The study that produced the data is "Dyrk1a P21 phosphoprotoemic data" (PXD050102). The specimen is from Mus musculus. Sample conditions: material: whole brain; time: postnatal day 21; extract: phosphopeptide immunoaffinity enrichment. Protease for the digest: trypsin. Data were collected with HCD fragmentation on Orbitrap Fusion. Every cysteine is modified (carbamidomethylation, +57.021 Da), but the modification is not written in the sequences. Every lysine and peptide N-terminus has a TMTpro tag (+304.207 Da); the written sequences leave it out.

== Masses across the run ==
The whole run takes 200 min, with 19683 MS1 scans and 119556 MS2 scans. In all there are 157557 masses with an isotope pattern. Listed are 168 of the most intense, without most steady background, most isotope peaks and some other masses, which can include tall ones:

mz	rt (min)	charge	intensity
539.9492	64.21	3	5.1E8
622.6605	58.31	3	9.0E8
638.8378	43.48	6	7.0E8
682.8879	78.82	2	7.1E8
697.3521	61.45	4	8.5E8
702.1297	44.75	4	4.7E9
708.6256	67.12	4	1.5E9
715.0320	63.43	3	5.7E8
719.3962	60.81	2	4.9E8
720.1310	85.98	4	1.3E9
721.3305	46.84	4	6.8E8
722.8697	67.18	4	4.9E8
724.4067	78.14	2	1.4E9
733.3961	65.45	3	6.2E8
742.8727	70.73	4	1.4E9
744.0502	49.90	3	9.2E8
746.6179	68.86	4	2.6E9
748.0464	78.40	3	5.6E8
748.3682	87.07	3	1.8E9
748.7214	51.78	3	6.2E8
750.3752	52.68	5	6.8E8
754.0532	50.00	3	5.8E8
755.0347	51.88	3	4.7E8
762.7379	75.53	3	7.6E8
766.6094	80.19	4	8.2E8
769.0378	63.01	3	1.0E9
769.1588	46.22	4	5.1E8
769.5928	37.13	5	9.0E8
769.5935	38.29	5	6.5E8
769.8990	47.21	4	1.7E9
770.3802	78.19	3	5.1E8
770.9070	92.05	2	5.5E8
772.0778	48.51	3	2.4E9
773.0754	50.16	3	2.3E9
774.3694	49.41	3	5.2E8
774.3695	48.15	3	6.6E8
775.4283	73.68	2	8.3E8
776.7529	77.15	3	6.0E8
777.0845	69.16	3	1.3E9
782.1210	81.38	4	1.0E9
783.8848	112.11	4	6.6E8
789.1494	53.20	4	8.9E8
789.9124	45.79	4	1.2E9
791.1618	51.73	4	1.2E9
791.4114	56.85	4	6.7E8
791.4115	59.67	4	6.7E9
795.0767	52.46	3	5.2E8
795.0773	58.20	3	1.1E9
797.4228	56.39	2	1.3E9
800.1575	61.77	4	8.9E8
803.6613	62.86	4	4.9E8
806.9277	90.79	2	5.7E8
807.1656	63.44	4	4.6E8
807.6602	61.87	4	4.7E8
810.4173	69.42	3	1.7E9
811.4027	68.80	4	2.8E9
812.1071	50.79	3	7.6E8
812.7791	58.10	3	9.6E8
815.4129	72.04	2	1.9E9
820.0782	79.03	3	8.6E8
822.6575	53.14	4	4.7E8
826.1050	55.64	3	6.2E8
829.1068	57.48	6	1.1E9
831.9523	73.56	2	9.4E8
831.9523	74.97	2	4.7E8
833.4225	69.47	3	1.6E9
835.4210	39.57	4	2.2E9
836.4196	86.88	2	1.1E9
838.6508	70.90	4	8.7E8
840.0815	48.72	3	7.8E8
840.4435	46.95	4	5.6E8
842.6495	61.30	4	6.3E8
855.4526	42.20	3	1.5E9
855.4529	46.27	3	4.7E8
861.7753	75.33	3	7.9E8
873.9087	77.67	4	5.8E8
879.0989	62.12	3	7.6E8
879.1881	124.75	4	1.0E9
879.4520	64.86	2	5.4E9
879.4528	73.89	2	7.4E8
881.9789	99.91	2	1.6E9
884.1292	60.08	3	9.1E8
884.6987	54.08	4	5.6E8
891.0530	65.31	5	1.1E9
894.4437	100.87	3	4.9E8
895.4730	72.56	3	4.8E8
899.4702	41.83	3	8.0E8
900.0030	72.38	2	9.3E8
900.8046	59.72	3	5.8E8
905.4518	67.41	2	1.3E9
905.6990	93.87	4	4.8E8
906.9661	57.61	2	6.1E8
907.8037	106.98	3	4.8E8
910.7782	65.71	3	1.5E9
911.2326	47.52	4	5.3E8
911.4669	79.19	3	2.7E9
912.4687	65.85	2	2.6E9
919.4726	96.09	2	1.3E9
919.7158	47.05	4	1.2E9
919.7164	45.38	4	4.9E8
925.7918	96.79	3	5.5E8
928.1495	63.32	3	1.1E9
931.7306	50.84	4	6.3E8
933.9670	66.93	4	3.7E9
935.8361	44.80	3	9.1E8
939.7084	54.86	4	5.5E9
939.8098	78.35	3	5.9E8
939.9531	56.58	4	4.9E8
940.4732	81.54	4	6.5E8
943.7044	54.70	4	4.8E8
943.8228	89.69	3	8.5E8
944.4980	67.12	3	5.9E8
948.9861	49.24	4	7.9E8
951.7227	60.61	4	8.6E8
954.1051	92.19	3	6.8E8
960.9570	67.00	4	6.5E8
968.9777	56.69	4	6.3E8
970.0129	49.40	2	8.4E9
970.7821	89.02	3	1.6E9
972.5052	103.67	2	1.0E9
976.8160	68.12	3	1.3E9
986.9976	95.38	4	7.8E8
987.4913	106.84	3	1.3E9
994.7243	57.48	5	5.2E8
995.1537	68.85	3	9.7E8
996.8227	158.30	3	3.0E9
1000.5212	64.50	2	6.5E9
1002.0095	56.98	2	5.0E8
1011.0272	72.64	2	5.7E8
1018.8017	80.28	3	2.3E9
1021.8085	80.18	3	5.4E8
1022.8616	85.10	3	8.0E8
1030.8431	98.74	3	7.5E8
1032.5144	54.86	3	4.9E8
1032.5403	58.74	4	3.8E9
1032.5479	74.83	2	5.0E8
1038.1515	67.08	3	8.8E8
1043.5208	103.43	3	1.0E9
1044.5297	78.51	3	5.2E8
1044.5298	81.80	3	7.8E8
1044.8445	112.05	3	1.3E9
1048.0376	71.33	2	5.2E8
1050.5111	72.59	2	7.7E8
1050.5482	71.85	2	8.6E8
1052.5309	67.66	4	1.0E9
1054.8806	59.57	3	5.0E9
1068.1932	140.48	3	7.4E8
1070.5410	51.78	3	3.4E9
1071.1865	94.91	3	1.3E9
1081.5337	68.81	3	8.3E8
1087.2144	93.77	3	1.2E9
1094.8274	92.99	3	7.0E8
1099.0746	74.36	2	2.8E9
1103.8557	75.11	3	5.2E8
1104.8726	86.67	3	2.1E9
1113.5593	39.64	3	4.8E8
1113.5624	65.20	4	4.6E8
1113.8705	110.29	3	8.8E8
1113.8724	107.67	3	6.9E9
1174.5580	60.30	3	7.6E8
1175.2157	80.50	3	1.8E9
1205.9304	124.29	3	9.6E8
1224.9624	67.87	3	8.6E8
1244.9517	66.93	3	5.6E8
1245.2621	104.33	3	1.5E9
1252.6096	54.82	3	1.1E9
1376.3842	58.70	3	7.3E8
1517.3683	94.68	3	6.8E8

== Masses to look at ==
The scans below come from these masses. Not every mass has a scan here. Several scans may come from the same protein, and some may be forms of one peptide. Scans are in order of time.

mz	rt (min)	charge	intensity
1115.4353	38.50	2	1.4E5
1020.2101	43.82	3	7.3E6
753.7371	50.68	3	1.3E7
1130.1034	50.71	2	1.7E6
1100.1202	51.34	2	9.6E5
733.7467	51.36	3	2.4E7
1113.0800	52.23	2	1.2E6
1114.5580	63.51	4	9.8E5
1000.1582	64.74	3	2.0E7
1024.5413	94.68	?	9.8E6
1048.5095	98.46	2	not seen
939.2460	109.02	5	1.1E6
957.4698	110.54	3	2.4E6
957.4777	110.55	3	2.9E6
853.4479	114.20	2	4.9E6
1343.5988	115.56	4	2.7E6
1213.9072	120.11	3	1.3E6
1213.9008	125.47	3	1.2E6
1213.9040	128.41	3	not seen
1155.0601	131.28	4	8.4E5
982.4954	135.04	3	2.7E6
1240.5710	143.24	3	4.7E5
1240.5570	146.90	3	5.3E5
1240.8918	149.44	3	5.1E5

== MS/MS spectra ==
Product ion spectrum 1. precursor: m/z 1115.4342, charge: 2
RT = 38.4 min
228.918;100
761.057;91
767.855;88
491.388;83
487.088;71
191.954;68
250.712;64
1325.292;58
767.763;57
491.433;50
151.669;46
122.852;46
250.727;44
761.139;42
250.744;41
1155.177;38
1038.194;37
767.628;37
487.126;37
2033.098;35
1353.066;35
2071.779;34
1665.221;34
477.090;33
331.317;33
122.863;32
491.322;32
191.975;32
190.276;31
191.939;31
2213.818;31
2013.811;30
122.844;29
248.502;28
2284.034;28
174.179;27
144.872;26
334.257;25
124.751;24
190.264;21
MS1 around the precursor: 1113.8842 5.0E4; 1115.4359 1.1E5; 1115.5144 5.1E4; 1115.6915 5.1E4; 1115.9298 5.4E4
Top candidate: unidentified

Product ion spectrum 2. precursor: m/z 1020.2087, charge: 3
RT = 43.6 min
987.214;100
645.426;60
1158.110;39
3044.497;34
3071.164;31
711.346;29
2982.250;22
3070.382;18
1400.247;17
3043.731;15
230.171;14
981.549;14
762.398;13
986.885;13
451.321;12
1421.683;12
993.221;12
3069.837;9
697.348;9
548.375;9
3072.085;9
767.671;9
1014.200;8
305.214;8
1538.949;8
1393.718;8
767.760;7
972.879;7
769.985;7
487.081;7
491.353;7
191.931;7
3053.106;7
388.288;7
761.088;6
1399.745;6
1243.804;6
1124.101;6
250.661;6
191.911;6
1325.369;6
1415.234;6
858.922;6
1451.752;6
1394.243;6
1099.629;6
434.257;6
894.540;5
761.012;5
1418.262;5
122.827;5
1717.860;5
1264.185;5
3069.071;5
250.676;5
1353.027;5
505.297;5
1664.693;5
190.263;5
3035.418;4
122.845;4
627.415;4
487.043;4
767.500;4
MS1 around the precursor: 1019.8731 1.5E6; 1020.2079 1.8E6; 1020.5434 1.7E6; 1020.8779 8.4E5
Top candidate: EAAADTSGREEPPTPKS(ph)PPK picked at isotope +1
Match probability: 0.90
Alternative assignments: none close
Peak identities:
305.21: cleaved tag
434.26: b1
451.32: y1
505.30: b2
548.38: y2
627.42: y3-H2O
645.43: y3
711.35: b11 2+
762.40: b5
769.99: y9-H3PO4 2+
858.92: b14 2+
987.21: precursor-H3PO4 3+
1014.20: precursor-NH3 3+
1099.63: y15-H3PO4 2+
1158.11: b17-H3PO4 2+
1243.80: y6-H3PO4
1421.68: b11
1538.95: y9-H3PO4

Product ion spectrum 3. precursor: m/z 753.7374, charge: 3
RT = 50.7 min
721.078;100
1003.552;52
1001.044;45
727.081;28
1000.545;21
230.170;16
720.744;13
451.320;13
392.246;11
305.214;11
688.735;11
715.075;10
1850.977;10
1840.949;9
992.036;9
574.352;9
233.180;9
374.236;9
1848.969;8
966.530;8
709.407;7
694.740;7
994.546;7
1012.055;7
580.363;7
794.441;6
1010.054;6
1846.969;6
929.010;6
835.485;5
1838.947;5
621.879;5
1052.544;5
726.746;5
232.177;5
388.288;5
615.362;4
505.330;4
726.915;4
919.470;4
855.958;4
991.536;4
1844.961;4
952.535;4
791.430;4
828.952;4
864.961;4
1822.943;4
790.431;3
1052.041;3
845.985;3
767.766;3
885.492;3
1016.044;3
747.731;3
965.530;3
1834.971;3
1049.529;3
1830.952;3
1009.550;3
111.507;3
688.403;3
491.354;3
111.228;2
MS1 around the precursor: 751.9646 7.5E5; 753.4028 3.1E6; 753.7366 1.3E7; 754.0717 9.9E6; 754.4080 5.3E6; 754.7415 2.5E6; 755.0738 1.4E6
Top candidate: SLS(ph)SEETKEEK
Match probability: 0.98
Alternative assignments: none close
Peak identities:
305.21: cleaved tag
392.25: b1
451.32: y1
505.33: b2
574.35: b3-H3PO4
580.36: y2
621.88: y5 2+
709.41: y3
721.08: precursor-H3PO4 3+
726.92: b8-H3PO4 2+
747.73: precursor-H2O 3+
790.43: b5-H3PO4
791.43: b9-H3PO4 2+
794.44: y8 2+
828.95: y9-H3PO4 2+
855.96: b10-H3PO4 2+
885.49: y10-H3PO4 2+
919.47: b6-H3PO4

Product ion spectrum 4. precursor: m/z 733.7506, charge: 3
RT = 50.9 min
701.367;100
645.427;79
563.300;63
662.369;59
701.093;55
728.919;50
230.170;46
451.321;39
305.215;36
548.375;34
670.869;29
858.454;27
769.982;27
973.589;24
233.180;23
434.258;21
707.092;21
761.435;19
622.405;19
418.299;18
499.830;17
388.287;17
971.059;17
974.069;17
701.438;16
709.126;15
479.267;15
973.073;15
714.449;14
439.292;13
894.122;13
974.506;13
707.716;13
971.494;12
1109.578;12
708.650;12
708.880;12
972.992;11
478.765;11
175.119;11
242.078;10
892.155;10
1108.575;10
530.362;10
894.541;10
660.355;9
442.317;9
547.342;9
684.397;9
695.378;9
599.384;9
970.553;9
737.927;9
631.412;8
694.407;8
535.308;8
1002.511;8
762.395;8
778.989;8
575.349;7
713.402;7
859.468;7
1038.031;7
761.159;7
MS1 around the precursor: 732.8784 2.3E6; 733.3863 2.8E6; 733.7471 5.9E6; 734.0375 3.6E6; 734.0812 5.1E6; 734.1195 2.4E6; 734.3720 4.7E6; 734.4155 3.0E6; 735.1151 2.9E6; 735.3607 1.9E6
Top candidate: EEPPTPKS(ph)PPK
Match probability: 0.95
Alternative assignments: none close
Peak identities:
305.22: cleaved tag
434.26: b1
451.32: y1
530.36: y2-H2O
535.31: a2
548.38: y2
563.30: b2
622.41: y6-H3PO4 2+
631.41: int(TPK)
645.43: y3
660.36: b3
694.41: b7 2+
701.09: precursor-H3PO4 3+
713.40: y7-NH3 2+
714.45: y4-H3PO4
728.92: b8-H3PO4 2+
761.44: y8-H2O 2+
769.98: y9-H3PO4 2+
858.45: b5

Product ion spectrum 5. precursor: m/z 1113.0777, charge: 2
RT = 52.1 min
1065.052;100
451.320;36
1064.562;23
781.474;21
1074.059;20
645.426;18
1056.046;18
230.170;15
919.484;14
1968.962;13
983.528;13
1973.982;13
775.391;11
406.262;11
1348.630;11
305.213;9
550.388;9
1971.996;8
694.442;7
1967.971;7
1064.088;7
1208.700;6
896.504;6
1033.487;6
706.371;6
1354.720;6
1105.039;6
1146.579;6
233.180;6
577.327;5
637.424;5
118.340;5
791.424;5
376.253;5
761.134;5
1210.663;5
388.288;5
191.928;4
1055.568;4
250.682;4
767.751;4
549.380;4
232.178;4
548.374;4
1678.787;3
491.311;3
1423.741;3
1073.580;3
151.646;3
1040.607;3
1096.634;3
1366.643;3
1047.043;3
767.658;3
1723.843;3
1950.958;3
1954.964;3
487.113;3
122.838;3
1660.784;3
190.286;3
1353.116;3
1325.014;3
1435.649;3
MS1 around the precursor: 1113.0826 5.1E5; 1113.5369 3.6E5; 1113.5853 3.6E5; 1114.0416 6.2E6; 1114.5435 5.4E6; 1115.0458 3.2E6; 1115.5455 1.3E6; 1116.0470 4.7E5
Top candidate: AAGSAEQPAGPTAS(ph)PPK
Match probability: 0.75
Alternative assignments: AAGSAEQPAGPT(ph)ASPPK (0.15)
Too few site-determining ions to place the modification firmly.
Peak identities, assuming the first:
305.21: cleaved tag
376.25: b1
451.32: y1
548.37: y2
645.43: y3
791.42: b6
919.48: b7
1040.61: y8-H3PO4
1064.09: precursor-H3PO4 2+
1208.70: y10-H3PO4

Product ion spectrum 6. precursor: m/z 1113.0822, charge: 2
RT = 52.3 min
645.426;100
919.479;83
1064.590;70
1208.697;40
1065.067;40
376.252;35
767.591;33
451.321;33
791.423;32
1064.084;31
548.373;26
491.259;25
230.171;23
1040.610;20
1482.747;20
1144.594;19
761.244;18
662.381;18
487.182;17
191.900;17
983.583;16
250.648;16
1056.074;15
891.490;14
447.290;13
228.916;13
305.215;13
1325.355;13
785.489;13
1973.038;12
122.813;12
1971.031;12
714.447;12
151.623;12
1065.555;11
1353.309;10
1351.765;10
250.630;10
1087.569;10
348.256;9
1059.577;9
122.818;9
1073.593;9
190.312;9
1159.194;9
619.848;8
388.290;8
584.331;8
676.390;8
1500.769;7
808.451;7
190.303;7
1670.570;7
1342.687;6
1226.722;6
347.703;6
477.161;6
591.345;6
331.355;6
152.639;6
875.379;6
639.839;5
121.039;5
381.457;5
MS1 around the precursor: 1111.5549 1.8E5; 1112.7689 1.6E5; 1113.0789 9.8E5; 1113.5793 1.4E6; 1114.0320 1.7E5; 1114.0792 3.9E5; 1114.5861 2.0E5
Top candidate: AAGSAEQPAGPTAS(ph)PPK
Match probability: 0.99
Alternative assignments: none close
Peak identities:
305.22: cleaved tag
348.26: a1
376.25: b1
447.29: b2
451.32: y1
548.37: y2
591.35: b4
645.43: y3
662.38: b5
714.45: y4-H3PO4
785.49: y5-H3PO4
791.42: b6
891.49: a7
919.48: b7
983.58: y7-H3PO4
1040.61: y8-H3PO4
1059.58: a9
1064.08: precursor-H3PO4 2+
1064.59: precursor-H3PO4 2+ iso1
1087.57: b9
1144.59: b10
1208.70: y10-H3PO4
1342.69: b12
1482.75: b14-H3PO4

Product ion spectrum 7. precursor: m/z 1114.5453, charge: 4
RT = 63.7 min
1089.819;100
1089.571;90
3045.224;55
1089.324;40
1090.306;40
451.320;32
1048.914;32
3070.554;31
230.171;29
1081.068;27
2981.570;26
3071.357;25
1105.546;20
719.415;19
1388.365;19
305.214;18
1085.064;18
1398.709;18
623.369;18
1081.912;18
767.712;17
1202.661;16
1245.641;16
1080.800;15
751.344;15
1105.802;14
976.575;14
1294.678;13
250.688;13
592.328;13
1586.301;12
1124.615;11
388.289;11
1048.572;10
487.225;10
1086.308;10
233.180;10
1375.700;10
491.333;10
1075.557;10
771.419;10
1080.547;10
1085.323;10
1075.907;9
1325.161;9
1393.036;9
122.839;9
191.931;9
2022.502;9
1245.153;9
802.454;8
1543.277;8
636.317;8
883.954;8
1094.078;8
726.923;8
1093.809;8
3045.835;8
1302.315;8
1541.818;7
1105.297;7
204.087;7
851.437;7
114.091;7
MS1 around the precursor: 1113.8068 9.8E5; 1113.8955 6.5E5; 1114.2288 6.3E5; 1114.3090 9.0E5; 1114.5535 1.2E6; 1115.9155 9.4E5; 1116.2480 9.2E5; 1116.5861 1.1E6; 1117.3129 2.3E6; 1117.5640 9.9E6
Top candidate: no peptide assigned

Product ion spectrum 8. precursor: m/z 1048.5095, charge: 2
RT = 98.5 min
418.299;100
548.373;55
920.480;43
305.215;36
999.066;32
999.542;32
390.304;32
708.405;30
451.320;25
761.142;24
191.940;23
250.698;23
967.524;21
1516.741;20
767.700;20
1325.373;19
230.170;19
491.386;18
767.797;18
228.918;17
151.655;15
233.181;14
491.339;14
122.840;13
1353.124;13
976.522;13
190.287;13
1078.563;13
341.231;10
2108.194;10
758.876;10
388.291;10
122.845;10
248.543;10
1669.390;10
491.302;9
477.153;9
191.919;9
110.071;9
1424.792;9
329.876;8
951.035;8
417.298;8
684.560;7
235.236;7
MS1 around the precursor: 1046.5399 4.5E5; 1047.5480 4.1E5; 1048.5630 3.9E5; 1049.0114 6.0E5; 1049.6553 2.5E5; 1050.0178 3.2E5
Top candidate: LPEM(ox)AFS(ph)PDCPK
Match probability: 0.90
Alternative assignments: none close
Peak identities:
305.22: cleaved tag
390.30: a1
418.30: b1
451.32: y1
548.37: y2
708.41: y3
920.48: y5
1078.56: b7-H3PO4

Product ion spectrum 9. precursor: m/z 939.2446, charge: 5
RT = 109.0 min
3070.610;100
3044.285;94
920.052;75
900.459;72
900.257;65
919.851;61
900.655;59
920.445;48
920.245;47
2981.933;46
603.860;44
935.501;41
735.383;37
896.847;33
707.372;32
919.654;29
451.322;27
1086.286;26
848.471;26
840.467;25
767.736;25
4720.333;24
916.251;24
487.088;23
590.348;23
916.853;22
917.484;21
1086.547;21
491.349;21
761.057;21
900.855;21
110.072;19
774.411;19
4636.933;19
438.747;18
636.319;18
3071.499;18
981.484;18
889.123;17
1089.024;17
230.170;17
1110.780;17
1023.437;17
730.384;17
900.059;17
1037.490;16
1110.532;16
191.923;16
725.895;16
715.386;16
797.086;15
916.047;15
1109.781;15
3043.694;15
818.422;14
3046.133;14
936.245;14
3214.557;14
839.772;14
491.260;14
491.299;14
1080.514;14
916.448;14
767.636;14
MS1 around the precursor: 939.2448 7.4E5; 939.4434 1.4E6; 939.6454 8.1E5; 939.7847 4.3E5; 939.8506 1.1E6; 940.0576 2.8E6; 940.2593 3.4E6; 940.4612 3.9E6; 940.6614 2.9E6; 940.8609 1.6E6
Top candidate: no reliable match

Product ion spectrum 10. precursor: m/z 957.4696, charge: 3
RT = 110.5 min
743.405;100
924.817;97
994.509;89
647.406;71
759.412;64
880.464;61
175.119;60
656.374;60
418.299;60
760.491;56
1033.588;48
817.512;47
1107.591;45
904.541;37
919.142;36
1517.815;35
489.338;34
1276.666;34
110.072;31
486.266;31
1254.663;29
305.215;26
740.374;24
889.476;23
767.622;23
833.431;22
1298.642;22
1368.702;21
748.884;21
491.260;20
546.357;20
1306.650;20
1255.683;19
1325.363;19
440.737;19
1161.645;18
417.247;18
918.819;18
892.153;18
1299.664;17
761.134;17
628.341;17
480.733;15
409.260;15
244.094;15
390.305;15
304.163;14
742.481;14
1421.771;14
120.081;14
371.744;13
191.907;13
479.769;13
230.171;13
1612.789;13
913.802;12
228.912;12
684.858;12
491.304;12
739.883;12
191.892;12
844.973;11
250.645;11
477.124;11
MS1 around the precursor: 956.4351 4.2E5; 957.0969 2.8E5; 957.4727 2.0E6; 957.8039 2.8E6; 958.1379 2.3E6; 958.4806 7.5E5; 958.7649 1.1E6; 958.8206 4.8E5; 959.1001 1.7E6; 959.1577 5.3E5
Top candidate: LAGTLGSEQDQNFLNHSGIS(ph)LER
Match probability: 0.99
Alternative assignments: none close
Peak identities:
110.07: immonium H
120.08: immonium F
175.12: y1
244.09: int(QD)
304.16: y2
305.22: cleaved tag
390.31: a1
417.25: y3
418.30: b1
440.74: y8-H3PO4 2+
486.27: y4-H3PO4
489.34: b2
546.36: b3
647.41: b4
656.37: y6-H3PO4
684.86: y12-H3PO4 2+
742.48: b5-H2O
743.41: y7-H3PO4
748.88: y13-H3PO4 2+
760.49: b5
817.51: b6
880.46: y8-H3PO4
904.54: b7
924.82: precursor-H3PO4 3+
994.51: y9-H3PO4
1033.59: b8
1107.59: y10-H3PO4
1161.65: b9
1254.66: y11-H3PO4
1276.67: b10
1299.66: b22-H3PO4 2+
1368.70: y12-H3PO4

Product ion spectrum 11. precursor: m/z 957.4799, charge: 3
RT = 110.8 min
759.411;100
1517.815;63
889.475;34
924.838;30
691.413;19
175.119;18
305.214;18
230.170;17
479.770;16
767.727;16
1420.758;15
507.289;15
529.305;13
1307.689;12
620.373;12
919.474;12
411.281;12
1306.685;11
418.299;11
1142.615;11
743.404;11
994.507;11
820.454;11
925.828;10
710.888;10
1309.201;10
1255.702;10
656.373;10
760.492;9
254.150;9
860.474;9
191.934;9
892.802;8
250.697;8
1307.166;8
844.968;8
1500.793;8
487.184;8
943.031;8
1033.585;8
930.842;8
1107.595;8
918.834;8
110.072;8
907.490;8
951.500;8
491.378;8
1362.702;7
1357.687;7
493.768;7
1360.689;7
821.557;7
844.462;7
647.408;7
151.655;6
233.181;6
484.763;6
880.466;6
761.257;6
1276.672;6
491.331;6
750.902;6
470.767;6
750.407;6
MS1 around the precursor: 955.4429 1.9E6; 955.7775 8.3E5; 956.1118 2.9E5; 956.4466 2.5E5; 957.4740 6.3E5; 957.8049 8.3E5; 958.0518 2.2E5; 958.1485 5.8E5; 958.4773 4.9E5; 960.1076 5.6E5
The same precursor as scan 10 and at about the same time. The peaks in common include scan 10's b1, b4, b5, b8, b10 and y1.
Top candidate: LAGTLGSEQDQNFLNHSGIS(ph)LER
Match probability: 0.80
Alternative assignments: LAGTLGSEQDQNFLNHS(ph)GISLER (0.10)
Too few site-determining ions to place the modification firmly.
Peak identities, assuming the first:
110.07: immonium H
175.12: y1
305.21: cleaved tag
418.30: b1
647.41: b4
656.37: y6-H3PO4
743.40: y7-H3PO4
760.49: b5
880.47: y8-H3PO4
994.51: y9-H3PO4
1033.59: b8
1107.60: y10-H3PO4
1276.67: b10

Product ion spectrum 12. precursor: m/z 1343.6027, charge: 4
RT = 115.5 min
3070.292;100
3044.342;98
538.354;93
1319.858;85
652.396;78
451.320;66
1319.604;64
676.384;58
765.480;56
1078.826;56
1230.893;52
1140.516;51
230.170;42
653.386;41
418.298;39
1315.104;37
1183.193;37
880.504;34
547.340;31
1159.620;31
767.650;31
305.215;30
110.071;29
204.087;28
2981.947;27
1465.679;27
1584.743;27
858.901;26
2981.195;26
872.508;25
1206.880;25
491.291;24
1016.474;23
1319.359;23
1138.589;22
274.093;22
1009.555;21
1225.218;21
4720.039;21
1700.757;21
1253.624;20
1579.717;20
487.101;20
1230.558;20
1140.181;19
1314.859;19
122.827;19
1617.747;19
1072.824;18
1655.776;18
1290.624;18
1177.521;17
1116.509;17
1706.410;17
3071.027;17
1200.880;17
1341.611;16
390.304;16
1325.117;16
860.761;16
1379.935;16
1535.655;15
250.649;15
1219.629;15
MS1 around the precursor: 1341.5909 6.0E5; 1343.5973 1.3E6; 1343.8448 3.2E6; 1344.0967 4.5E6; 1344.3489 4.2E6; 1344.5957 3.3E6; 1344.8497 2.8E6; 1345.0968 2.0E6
Top candidate: IEEPVSMEMDNHLSDKDESCYDNAEAAFS(ph)DDEEDLNSK
Match probability: 0.85
Alternative assignments: IEEPVSMEMDNHLSDKDES(ph)CYDNAEAAFSDDEEDLNSK (0.10)
Too few site-determining ions to place the modification firmly.
Peak identities, assuming the first:
110.07: immonium H
305.22: cleaved tag
390.30: a1
418.30: b1
451.32: y1
538.35: y2
547.34: b2
652.40: y3
676.38: b3
765.48: y4
858.90: b12 2+
872.51: b5
880.50: y5
1009.56: y6
1016.47: b15 2+
1116.51: b23 3+
1138.59: y7
1140.18: b24 3+
1140.52: b24 3+ iso1
1183.19: b25 3+
1206.88: b26 3+
1219.63: b8
1230.56: b27 3+
1230.89: b27 3+ iso1
1253.62: y8
1465.68: b10
1535.66: y10
1579.72: b11
1584.74: y11-H3PO4
1655.78: y12-H3PO4
1700.76: b24-H2O 2+
4720.04: b35

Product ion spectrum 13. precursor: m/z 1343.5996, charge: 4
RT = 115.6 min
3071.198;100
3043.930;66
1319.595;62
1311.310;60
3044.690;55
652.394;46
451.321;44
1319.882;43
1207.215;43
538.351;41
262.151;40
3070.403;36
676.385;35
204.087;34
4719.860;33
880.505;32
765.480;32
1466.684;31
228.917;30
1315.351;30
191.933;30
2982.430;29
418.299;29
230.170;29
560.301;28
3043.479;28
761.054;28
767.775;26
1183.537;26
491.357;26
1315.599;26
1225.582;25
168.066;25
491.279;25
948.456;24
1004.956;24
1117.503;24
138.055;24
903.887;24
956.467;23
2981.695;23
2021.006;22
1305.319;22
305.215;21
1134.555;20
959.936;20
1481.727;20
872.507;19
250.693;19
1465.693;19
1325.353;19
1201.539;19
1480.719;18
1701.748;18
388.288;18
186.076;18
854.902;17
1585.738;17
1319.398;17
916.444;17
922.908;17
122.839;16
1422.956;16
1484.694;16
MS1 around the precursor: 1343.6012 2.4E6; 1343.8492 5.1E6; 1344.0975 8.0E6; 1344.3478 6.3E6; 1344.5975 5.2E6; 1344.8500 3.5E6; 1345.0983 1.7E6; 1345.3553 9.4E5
Top candidate: IEEPVSMEMDNHLS(ph)DKDESCYDNAEAAFSDDEEDLNSK
Match probability: 0.15
Alternative assignments: IEEPVSMEMDNHLSDKDES(ph)CYDNAEAAFSDDEEDLNSK (0.15); IEEPVSMEMDNHLSDKDESCYDNAEAAFS(ph)DDEEDLNSK (0.15); IEEPVS(ph)MEMDNHLSDKDESCYDNAEAAFSDDEEDLNSK (0.05); other (0.50)
Too few site-determining ions to place the modification firmly.
Peak identities, assuming the first:
305.22: cleaved tag
418.30: b1
451.32: y1
538.35: y2
652.39: y3
676.39: b3
765.48: y4
872.51: b5
880.51: y5
1465.69: b10
1466.68: b10 iso1

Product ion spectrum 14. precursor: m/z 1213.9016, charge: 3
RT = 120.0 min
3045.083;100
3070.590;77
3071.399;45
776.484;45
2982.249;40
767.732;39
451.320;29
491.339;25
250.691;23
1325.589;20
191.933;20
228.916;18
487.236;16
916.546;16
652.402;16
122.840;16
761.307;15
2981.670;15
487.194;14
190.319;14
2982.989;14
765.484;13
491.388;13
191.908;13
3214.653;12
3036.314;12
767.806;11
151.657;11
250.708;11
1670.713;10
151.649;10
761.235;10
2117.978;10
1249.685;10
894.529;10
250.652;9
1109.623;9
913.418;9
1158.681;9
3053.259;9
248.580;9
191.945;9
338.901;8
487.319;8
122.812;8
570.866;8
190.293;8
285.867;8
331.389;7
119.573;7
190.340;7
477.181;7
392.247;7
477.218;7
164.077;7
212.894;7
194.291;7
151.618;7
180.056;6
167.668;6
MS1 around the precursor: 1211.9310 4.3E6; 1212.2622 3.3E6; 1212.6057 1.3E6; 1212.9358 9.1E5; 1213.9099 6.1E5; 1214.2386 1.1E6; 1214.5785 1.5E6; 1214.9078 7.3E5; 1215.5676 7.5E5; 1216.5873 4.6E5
Top candidate: SLFLEQSSAGQYTNSDEEDGYAS(ph)PEVK
Match probability: 0.85
Alternative assignments: other (0.15)
Peak identities:
392.25: b1
451.32: y1
487.32: b2-H2O
652.40: b3
765.48: b4
776.48: y4
894.53: b5
913.42: y14-H3PO4 2+
916.55: y6-H3PO4
1109.62: b7
1249.69: b9-H2O

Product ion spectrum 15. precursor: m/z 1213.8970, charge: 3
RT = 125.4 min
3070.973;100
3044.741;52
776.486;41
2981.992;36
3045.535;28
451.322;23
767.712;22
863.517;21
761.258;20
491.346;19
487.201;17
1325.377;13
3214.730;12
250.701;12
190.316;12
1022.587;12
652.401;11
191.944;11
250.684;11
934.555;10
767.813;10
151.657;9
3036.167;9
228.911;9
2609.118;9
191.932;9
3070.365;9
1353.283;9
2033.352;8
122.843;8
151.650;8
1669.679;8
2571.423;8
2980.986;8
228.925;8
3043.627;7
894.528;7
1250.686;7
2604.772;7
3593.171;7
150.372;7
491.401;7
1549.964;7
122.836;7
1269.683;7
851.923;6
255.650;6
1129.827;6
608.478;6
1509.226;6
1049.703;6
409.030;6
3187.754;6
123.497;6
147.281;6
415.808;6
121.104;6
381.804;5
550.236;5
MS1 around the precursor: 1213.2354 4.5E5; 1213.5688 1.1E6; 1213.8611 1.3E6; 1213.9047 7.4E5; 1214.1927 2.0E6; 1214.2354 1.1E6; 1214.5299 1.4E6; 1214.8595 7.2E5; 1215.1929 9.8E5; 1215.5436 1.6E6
Top candidate: SLFLEQS(ph)SAGQYTNSDEEDGYASPEVK
Match probability: 0.35
Alternative assignments: SLFLEQSS(ph)AGQYTNSDEEDGYASPEVK (0.25); SLFLEQSSAGQY(ph)TNSDEEDGYASPEVK (0.10); SLFLEQSSAGQYTNS(ph)DEEDGYASPEVK (0.10); other (0.20)
Too few site-determining ions to place the modification firmly.
Peak identities, assuming the first:
451.32: y1
652.40: b3
776.49: y4
863.52: y5
894.53: b5
934.56: y6
1022.59: b6

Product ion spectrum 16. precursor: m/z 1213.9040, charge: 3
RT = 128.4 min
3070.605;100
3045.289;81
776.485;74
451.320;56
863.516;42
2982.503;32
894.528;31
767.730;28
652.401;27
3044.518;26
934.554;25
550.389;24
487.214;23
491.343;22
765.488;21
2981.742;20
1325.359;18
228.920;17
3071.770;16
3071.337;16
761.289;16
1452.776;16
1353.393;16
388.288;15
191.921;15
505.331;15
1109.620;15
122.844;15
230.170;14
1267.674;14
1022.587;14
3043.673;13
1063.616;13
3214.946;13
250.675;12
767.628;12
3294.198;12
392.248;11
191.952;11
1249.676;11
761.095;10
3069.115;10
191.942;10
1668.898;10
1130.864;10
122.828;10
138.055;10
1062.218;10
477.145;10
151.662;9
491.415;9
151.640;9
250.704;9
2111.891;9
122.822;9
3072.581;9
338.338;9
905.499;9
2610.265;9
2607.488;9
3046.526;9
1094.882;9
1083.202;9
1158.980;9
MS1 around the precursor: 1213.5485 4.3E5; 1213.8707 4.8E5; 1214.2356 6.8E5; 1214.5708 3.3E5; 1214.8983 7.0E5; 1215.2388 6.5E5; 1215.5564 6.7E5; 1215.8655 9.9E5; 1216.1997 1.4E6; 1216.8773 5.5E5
Top candidate: SLFLEQSSAGQYTNS(ph)DEEDGYASPEVK
Match probability: 0.40
Alternative assignments: SLFLEQSSAGQYTNSDEEDGY(ph)ASPEVK (0.25); SLFLEQSSAGQYT(ph)NSDEEDGYASPEVK (0.20); SLFLEQSSAGQY(ph)TNSDEEDGYASPEVK (0.15)
Too few site-determining ions to place the modification firmly.
Peak identities, assuming the first:
392.25: b1
451.32: y1
505.33: b2
550.39: y2
652.40: b3
765.49: b4
776.49: y4
863.52: y5
894.53: b5
934.55: y6
1022.59: b6
1109.62: b7
1249.68: b9-H2O
1452.78: b11

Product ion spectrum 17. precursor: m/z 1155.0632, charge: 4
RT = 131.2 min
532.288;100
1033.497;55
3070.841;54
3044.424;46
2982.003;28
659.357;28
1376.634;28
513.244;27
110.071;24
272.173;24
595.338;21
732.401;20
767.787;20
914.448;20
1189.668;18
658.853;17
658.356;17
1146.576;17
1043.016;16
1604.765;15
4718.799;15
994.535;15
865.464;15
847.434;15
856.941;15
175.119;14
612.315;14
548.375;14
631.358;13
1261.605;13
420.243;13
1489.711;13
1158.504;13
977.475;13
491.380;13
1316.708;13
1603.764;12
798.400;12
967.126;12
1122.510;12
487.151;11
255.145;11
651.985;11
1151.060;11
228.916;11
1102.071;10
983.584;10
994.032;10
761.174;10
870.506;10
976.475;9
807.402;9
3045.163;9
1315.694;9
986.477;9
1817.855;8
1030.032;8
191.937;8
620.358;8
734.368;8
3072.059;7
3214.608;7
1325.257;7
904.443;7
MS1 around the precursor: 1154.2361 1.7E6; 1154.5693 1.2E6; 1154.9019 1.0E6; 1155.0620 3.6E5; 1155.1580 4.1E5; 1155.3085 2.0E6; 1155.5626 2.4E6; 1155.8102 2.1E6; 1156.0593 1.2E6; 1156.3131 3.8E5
Top candidate: DSILHLHS(ph)PTQVDSGITDNGGGTLDVNIDDIGEDTVPYPR
Match probability: 0.99
Alternative assignments: none close
Peak identities:
110.07: immonium H
175.12: y1
255.15: y2-NH3
272.17: y2
420.24: b1
532.29: y4
595.34: b8-H3PO4 2+
620.36: b3
631.36: y5
732.40: y6
734.37: b10-H2O 2+
798.40: b11-H2O 2+
807.40: b11 2+
847.43: y7
856.94: b12 2+
865.46: b13-H3PO4 2+
870.51: b5
914.45: b13 2+
976.48: y8
977.48: b15-H2O 2+
983.58: b6
986.48: b15 2+
994.03: b16-H3PO4 2+
994.54: b16-H3PO4 2+ iso1
1033.50: y9
1043.02: b16 2+
1102.07: b18-H3PO4 2+
1146.58: y10
1151.06: b18 2+
1189.67: b8-H3PO4
1261.61: y11
1376.63: y12
1489.71: y13
1603.76: y14
1604.77: y14 iso1
1817.86: y16

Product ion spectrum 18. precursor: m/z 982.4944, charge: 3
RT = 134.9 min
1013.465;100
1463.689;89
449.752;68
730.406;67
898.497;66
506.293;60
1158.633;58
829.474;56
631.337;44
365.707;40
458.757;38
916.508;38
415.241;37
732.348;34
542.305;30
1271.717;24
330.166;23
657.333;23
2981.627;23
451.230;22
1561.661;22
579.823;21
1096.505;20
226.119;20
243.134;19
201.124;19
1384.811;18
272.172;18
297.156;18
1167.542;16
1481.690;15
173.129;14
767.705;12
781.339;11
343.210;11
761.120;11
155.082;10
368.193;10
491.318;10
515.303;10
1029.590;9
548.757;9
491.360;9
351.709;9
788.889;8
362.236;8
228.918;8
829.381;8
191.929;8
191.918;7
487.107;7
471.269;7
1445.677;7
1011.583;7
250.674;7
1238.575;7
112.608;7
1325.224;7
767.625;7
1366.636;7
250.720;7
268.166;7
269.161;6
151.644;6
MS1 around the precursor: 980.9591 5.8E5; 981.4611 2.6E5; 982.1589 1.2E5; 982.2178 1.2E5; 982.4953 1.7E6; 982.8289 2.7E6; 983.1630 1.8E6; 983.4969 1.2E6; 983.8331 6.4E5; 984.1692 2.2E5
Top candidate: GPGDVVSIEILPGAAAT(ph)PSGDDAQAPR
Match probability: 0.98
Alternative assignments: none close
Peak identities:
155.08: int(PG)
173.13: int(SI-CO)
201.12: int(SI)
226.12: int(PGA)
243.13: int(IE)
268.17: int(LPG)
272.17: y2
297.16: int(QAP)
330.17: int(SIE)
343.21: y3
362.24: b1
368.19: int(AQAP)
471.27: y4
542.31: y5
548.76: y11-H3PO4 2+
631.34: b4
657.33: y6
730.41: b5
732.35: y16-H3PO4 2+
781.34: y16 2+
788.89: y17-H3PO4 2+
829.38: y8
829.47: b6
898.50: b7-H2O
916.51: b7
1011.58: b8-H2O
1013.47: y10
1029.59: b8
1096.51: y11-H3PO4
1158.63: b9
1167.54: y12-H3PO4
1238.58: y13-H3PO4
1271.72: b10
1366.64: y15-H3PO4
1384.81: b11
1463.69: y16-H3PO4
1561.66: y16

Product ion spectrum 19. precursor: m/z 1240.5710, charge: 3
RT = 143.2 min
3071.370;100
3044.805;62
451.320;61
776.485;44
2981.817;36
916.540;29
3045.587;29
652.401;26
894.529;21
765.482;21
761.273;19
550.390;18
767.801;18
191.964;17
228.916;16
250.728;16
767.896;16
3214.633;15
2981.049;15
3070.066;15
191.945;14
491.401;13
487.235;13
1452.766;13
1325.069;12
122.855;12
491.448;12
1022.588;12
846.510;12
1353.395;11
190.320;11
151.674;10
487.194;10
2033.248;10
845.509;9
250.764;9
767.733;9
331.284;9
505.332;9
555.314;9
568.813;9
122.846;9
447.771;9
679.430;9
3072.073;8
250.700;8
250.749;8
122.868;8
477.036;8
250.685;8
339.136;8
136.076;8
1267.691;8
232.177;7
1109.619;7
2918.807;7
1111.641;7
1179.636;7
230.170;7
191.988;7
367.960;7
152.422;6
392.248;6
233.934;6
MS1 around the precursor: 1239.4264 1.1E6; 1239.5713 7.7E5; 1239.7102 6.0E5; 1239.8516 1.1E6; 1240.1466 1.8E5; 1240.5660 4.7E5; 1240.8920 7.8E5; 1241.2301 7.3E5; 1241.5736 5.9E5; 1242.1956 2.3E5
Top candidate: SLFLEQSSAGQYTNS(ph)DEEDGYAS(ph)PEVK
Match probability: 0.35
Alternative assignments: SLFLEQSSAGQYTNSDEEDGY(ph)AS(ph)PEVK (0.20); SLFLEQSSAGQYT(ph)NSDEEDGYAS(ph)PEVK (0.15); SLFLEQSSAGQY(ph)TNSDEEDGYAS(ph)PEVK (0.15)
Too few site-determining ions to place the modification firmly.
Peak identities, assuming the first:
136.08: immonium Y
392.25: b1
451.32: y1
505.33: b2
550.39: y2
568.81: y8-H3PO4 2+
652.40: b3
679.43: y3
765.48: b4
776.49: y4
845.51: y5-H3PO4
894.53: b5
916.54: y6-H3PO4
1022.59: b6
1109.62: b7
1267.69: b9
1452.77: b11

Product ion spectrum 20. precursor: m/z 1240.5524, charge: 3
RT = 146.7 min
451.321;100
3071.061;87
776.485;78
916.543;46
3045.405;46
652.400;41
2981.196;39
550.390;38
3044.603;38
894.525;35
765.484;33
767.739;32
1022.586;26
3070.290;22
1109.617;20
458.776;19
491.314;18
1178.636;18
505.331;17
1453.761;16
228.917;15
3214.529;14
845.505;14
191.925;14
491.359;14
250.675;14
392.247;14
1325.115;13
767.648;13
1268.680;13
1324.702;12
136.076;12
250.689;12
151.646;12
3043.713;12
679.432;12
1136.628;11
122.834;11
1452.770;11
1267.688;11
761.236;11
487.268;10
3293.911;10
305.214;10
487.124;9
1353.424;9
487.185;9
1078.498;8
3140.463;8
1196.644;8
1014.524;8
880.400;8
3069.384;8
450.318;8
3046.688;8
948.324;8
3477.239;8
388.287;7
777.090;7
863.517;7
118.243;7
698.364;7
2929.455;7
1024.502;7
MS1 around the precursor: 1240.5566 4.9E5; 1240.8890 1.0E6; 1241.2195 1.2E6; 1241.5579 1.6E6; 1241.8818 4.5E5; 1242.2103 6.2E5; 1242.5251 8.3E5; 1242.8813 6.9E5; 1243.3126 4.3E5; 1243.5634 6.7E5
Top candidate: SLFLEQSSAGQYTNS(ph)DEEDGYAS(ph)PEVK
Match probability: 0.45
Alternative assignments: SLFLEQSSAGQYT(ph)NSDEEDGYAS(ph)PEVK (0.25); SLFLEQSSAGQY(ph)TNSDEEDGYAS(ph)PEVK (0.25)
Too few site-determining ions to place the modification firmly.
Peak identities, assuming the first:
136.08: immonium Y
305.21: cleaved tag
392.25: b1
451.32: y1
458.78: y6-H3PO4 2+
505.33: b2
550.39: y2
652.40: b3
679.43: y3
765.48: b4
776.49: y4
845.51: y5-H3PO4
894.53: b5
916.54: y6-H3PO4
1014.52: y6
1022.59: b6
1109.62: b7
1136.63: y8-H3PO4
1178.64: b8-H2O
1196.64: b8
1267.69: b9
1324.70: b10
1452.77: b11

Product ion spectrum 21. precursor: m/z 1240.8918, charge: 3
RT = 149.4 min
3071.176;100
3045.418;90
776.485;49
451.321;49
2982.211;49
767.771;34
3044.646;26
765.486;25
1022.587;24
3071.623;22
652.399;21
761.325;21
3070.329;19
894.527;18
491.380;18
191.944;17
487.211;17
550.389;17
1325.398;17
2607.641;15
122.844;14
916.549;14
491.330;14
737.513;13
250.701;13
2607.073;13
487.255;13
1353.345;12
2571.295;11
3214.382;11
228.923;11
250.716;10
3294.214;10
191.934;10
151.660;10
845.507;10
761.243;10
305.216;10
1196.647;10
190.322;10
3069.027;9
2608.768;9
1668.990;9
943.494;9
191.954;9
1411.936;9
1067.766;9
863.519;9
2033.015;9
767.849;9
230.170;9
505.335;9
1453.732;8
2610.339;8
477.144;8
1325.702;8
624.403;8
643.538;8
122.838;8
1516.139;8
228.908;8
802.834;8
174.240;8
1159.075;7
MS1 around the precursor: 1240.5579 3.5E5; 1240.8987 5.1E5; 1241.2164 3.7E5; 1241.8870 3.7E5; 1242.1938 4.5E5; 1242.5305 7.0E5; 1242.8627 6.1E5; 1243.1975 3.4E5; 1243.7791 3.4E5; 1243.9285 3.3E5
Top candidate: SLFLEQSSAGQYTNS(ph)DEEDGYAS(ph)PEVK picked at isotope +1
Match probability: 0.25
Alternative assignments: SLFLEQSSAGQYTNSDEEDGY(ph)AS(ph)PEVK picked at isotope +1 (0.20); SLFLEQSSAGQY(ph)TNSDEEDGYAS(ph)PEVK picked at isotope +1 (0.15); SLFLEQSSAGQYT(ph)NSDEEDGYAS(ph)PEVK picked at isotope +1 (0.15); other (0.25)
Too few site-determining ions to place the modification firmly.
Peak identities, assuming the first:
305.22: cleaved tag
451.32: y1
505.34: b2
550.39: y2
624.40: a3
652.40: b3
765.49: b4
776.49: y4
845.51: y5-H3PO4
894.53: b5
916.55: y6-H3PO4
1022.59: b6
1196.65: b8

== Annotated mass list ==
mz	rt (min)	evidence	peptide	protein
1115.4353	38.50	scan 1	unlabelled	-
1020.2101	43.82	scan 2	EAAADTSGREEPPTPKS(ph)PPK picked at isotope +1	Fmnl1
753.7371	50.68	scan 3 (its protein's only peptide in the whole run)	SLS(ph)SEETKEEK	Sra1 (rests on one peptide)
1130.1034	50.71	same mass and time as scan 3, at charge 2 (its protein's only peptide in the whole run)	SLS(ph)SEETKEEK	Sra1 (rests on one peptide)
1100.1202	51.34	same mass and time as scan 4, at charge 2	EEPPTPKS(ph)PPK	Fmnl1
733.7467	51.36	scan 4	EEPPTPKS(ph)PPK	Fmnl1
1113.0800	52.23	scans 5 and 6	AAGSAEQPAGPTAS(ph)PPK	Fmnl1
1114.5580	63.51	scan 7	unlabelled	-
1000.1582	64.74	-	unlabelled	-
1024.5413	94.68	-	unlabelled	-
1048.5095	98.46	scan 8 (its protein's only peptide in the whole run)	LPEM(ox)AFS(ph)PDCPK	Atg7 (rests on one peptide)
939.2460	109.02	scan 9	unlabelled	-
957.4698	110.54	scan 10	LAGTLGSEQDQNFLNHSGIS(ph)LER	Rimbp2
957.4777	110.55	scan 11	LAGTLGSEQDQNFLNHSGIS(ph)LER (site uncertain)	Rimbp2
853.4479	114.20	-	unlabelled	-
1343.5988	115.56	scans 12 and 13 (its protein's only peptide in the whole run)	IEEPVSMEMDNHLSDKDESCYDNAEAAFS(ph)DDEEDLNSK (site uncertain)	Ints3 (rests on one peptide)
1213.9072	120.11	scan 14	SLFLEQSSAGQYTNSDEEDGYAS(ph)PEVK	Rimbp2
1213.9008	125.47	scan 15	SLFLEQS(ph)SAGQYTNSDEEDGYASPEVK (site uncertain)	Rimbp2
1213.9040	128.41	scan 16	SLFLEQSSAGQYTNS(ph)DEEDGYASPEVK (site uncertain)	Rimbp2
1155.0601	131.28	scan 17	DSILHLHS(ph)PTQVDSGITDNGGGTLDVNIDDIGEDTVPYPR	Rimbp2
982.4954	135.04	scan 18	GPGDVVSIEILPGAAAT(ph)PSGDDAQAPR	Fmnl1
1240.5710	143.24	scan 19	SLFLEQSSAGQYTNS(ph)DEEDGYAS(ph)PEVK (site uncertain)	Rimbp2
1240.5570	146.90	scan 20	SLFLEQSSAGQYTNS(ph)DEEDGYAS(ph)PEVK (site uncertain)	Rimbp2
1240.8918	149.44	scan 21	SLFLEQSSAGQYTNS(ph)DEEDGYAS(ph)PEVK picked at isotope +1 (only a guess)	Rimbp2, if the peptide is right

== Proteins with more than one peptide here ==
- Scans 2, 4, 5, 6 and 18: 4 peptides of Formin-like protein 1 (Fmnl1, Q9JL26). These scans cover residues 4-20, 493-519 and 1005-1024 of its 1094 residues.
- Scans 10, 11, 14, 15, 16, 17, 19 and 20: 3 peptides of RIMS-binding protein 2 (Rimbp2, Q80U40). These scans cover residues 253-315 and 706-732 of its 1072 residues. Scan 21 may belong here too.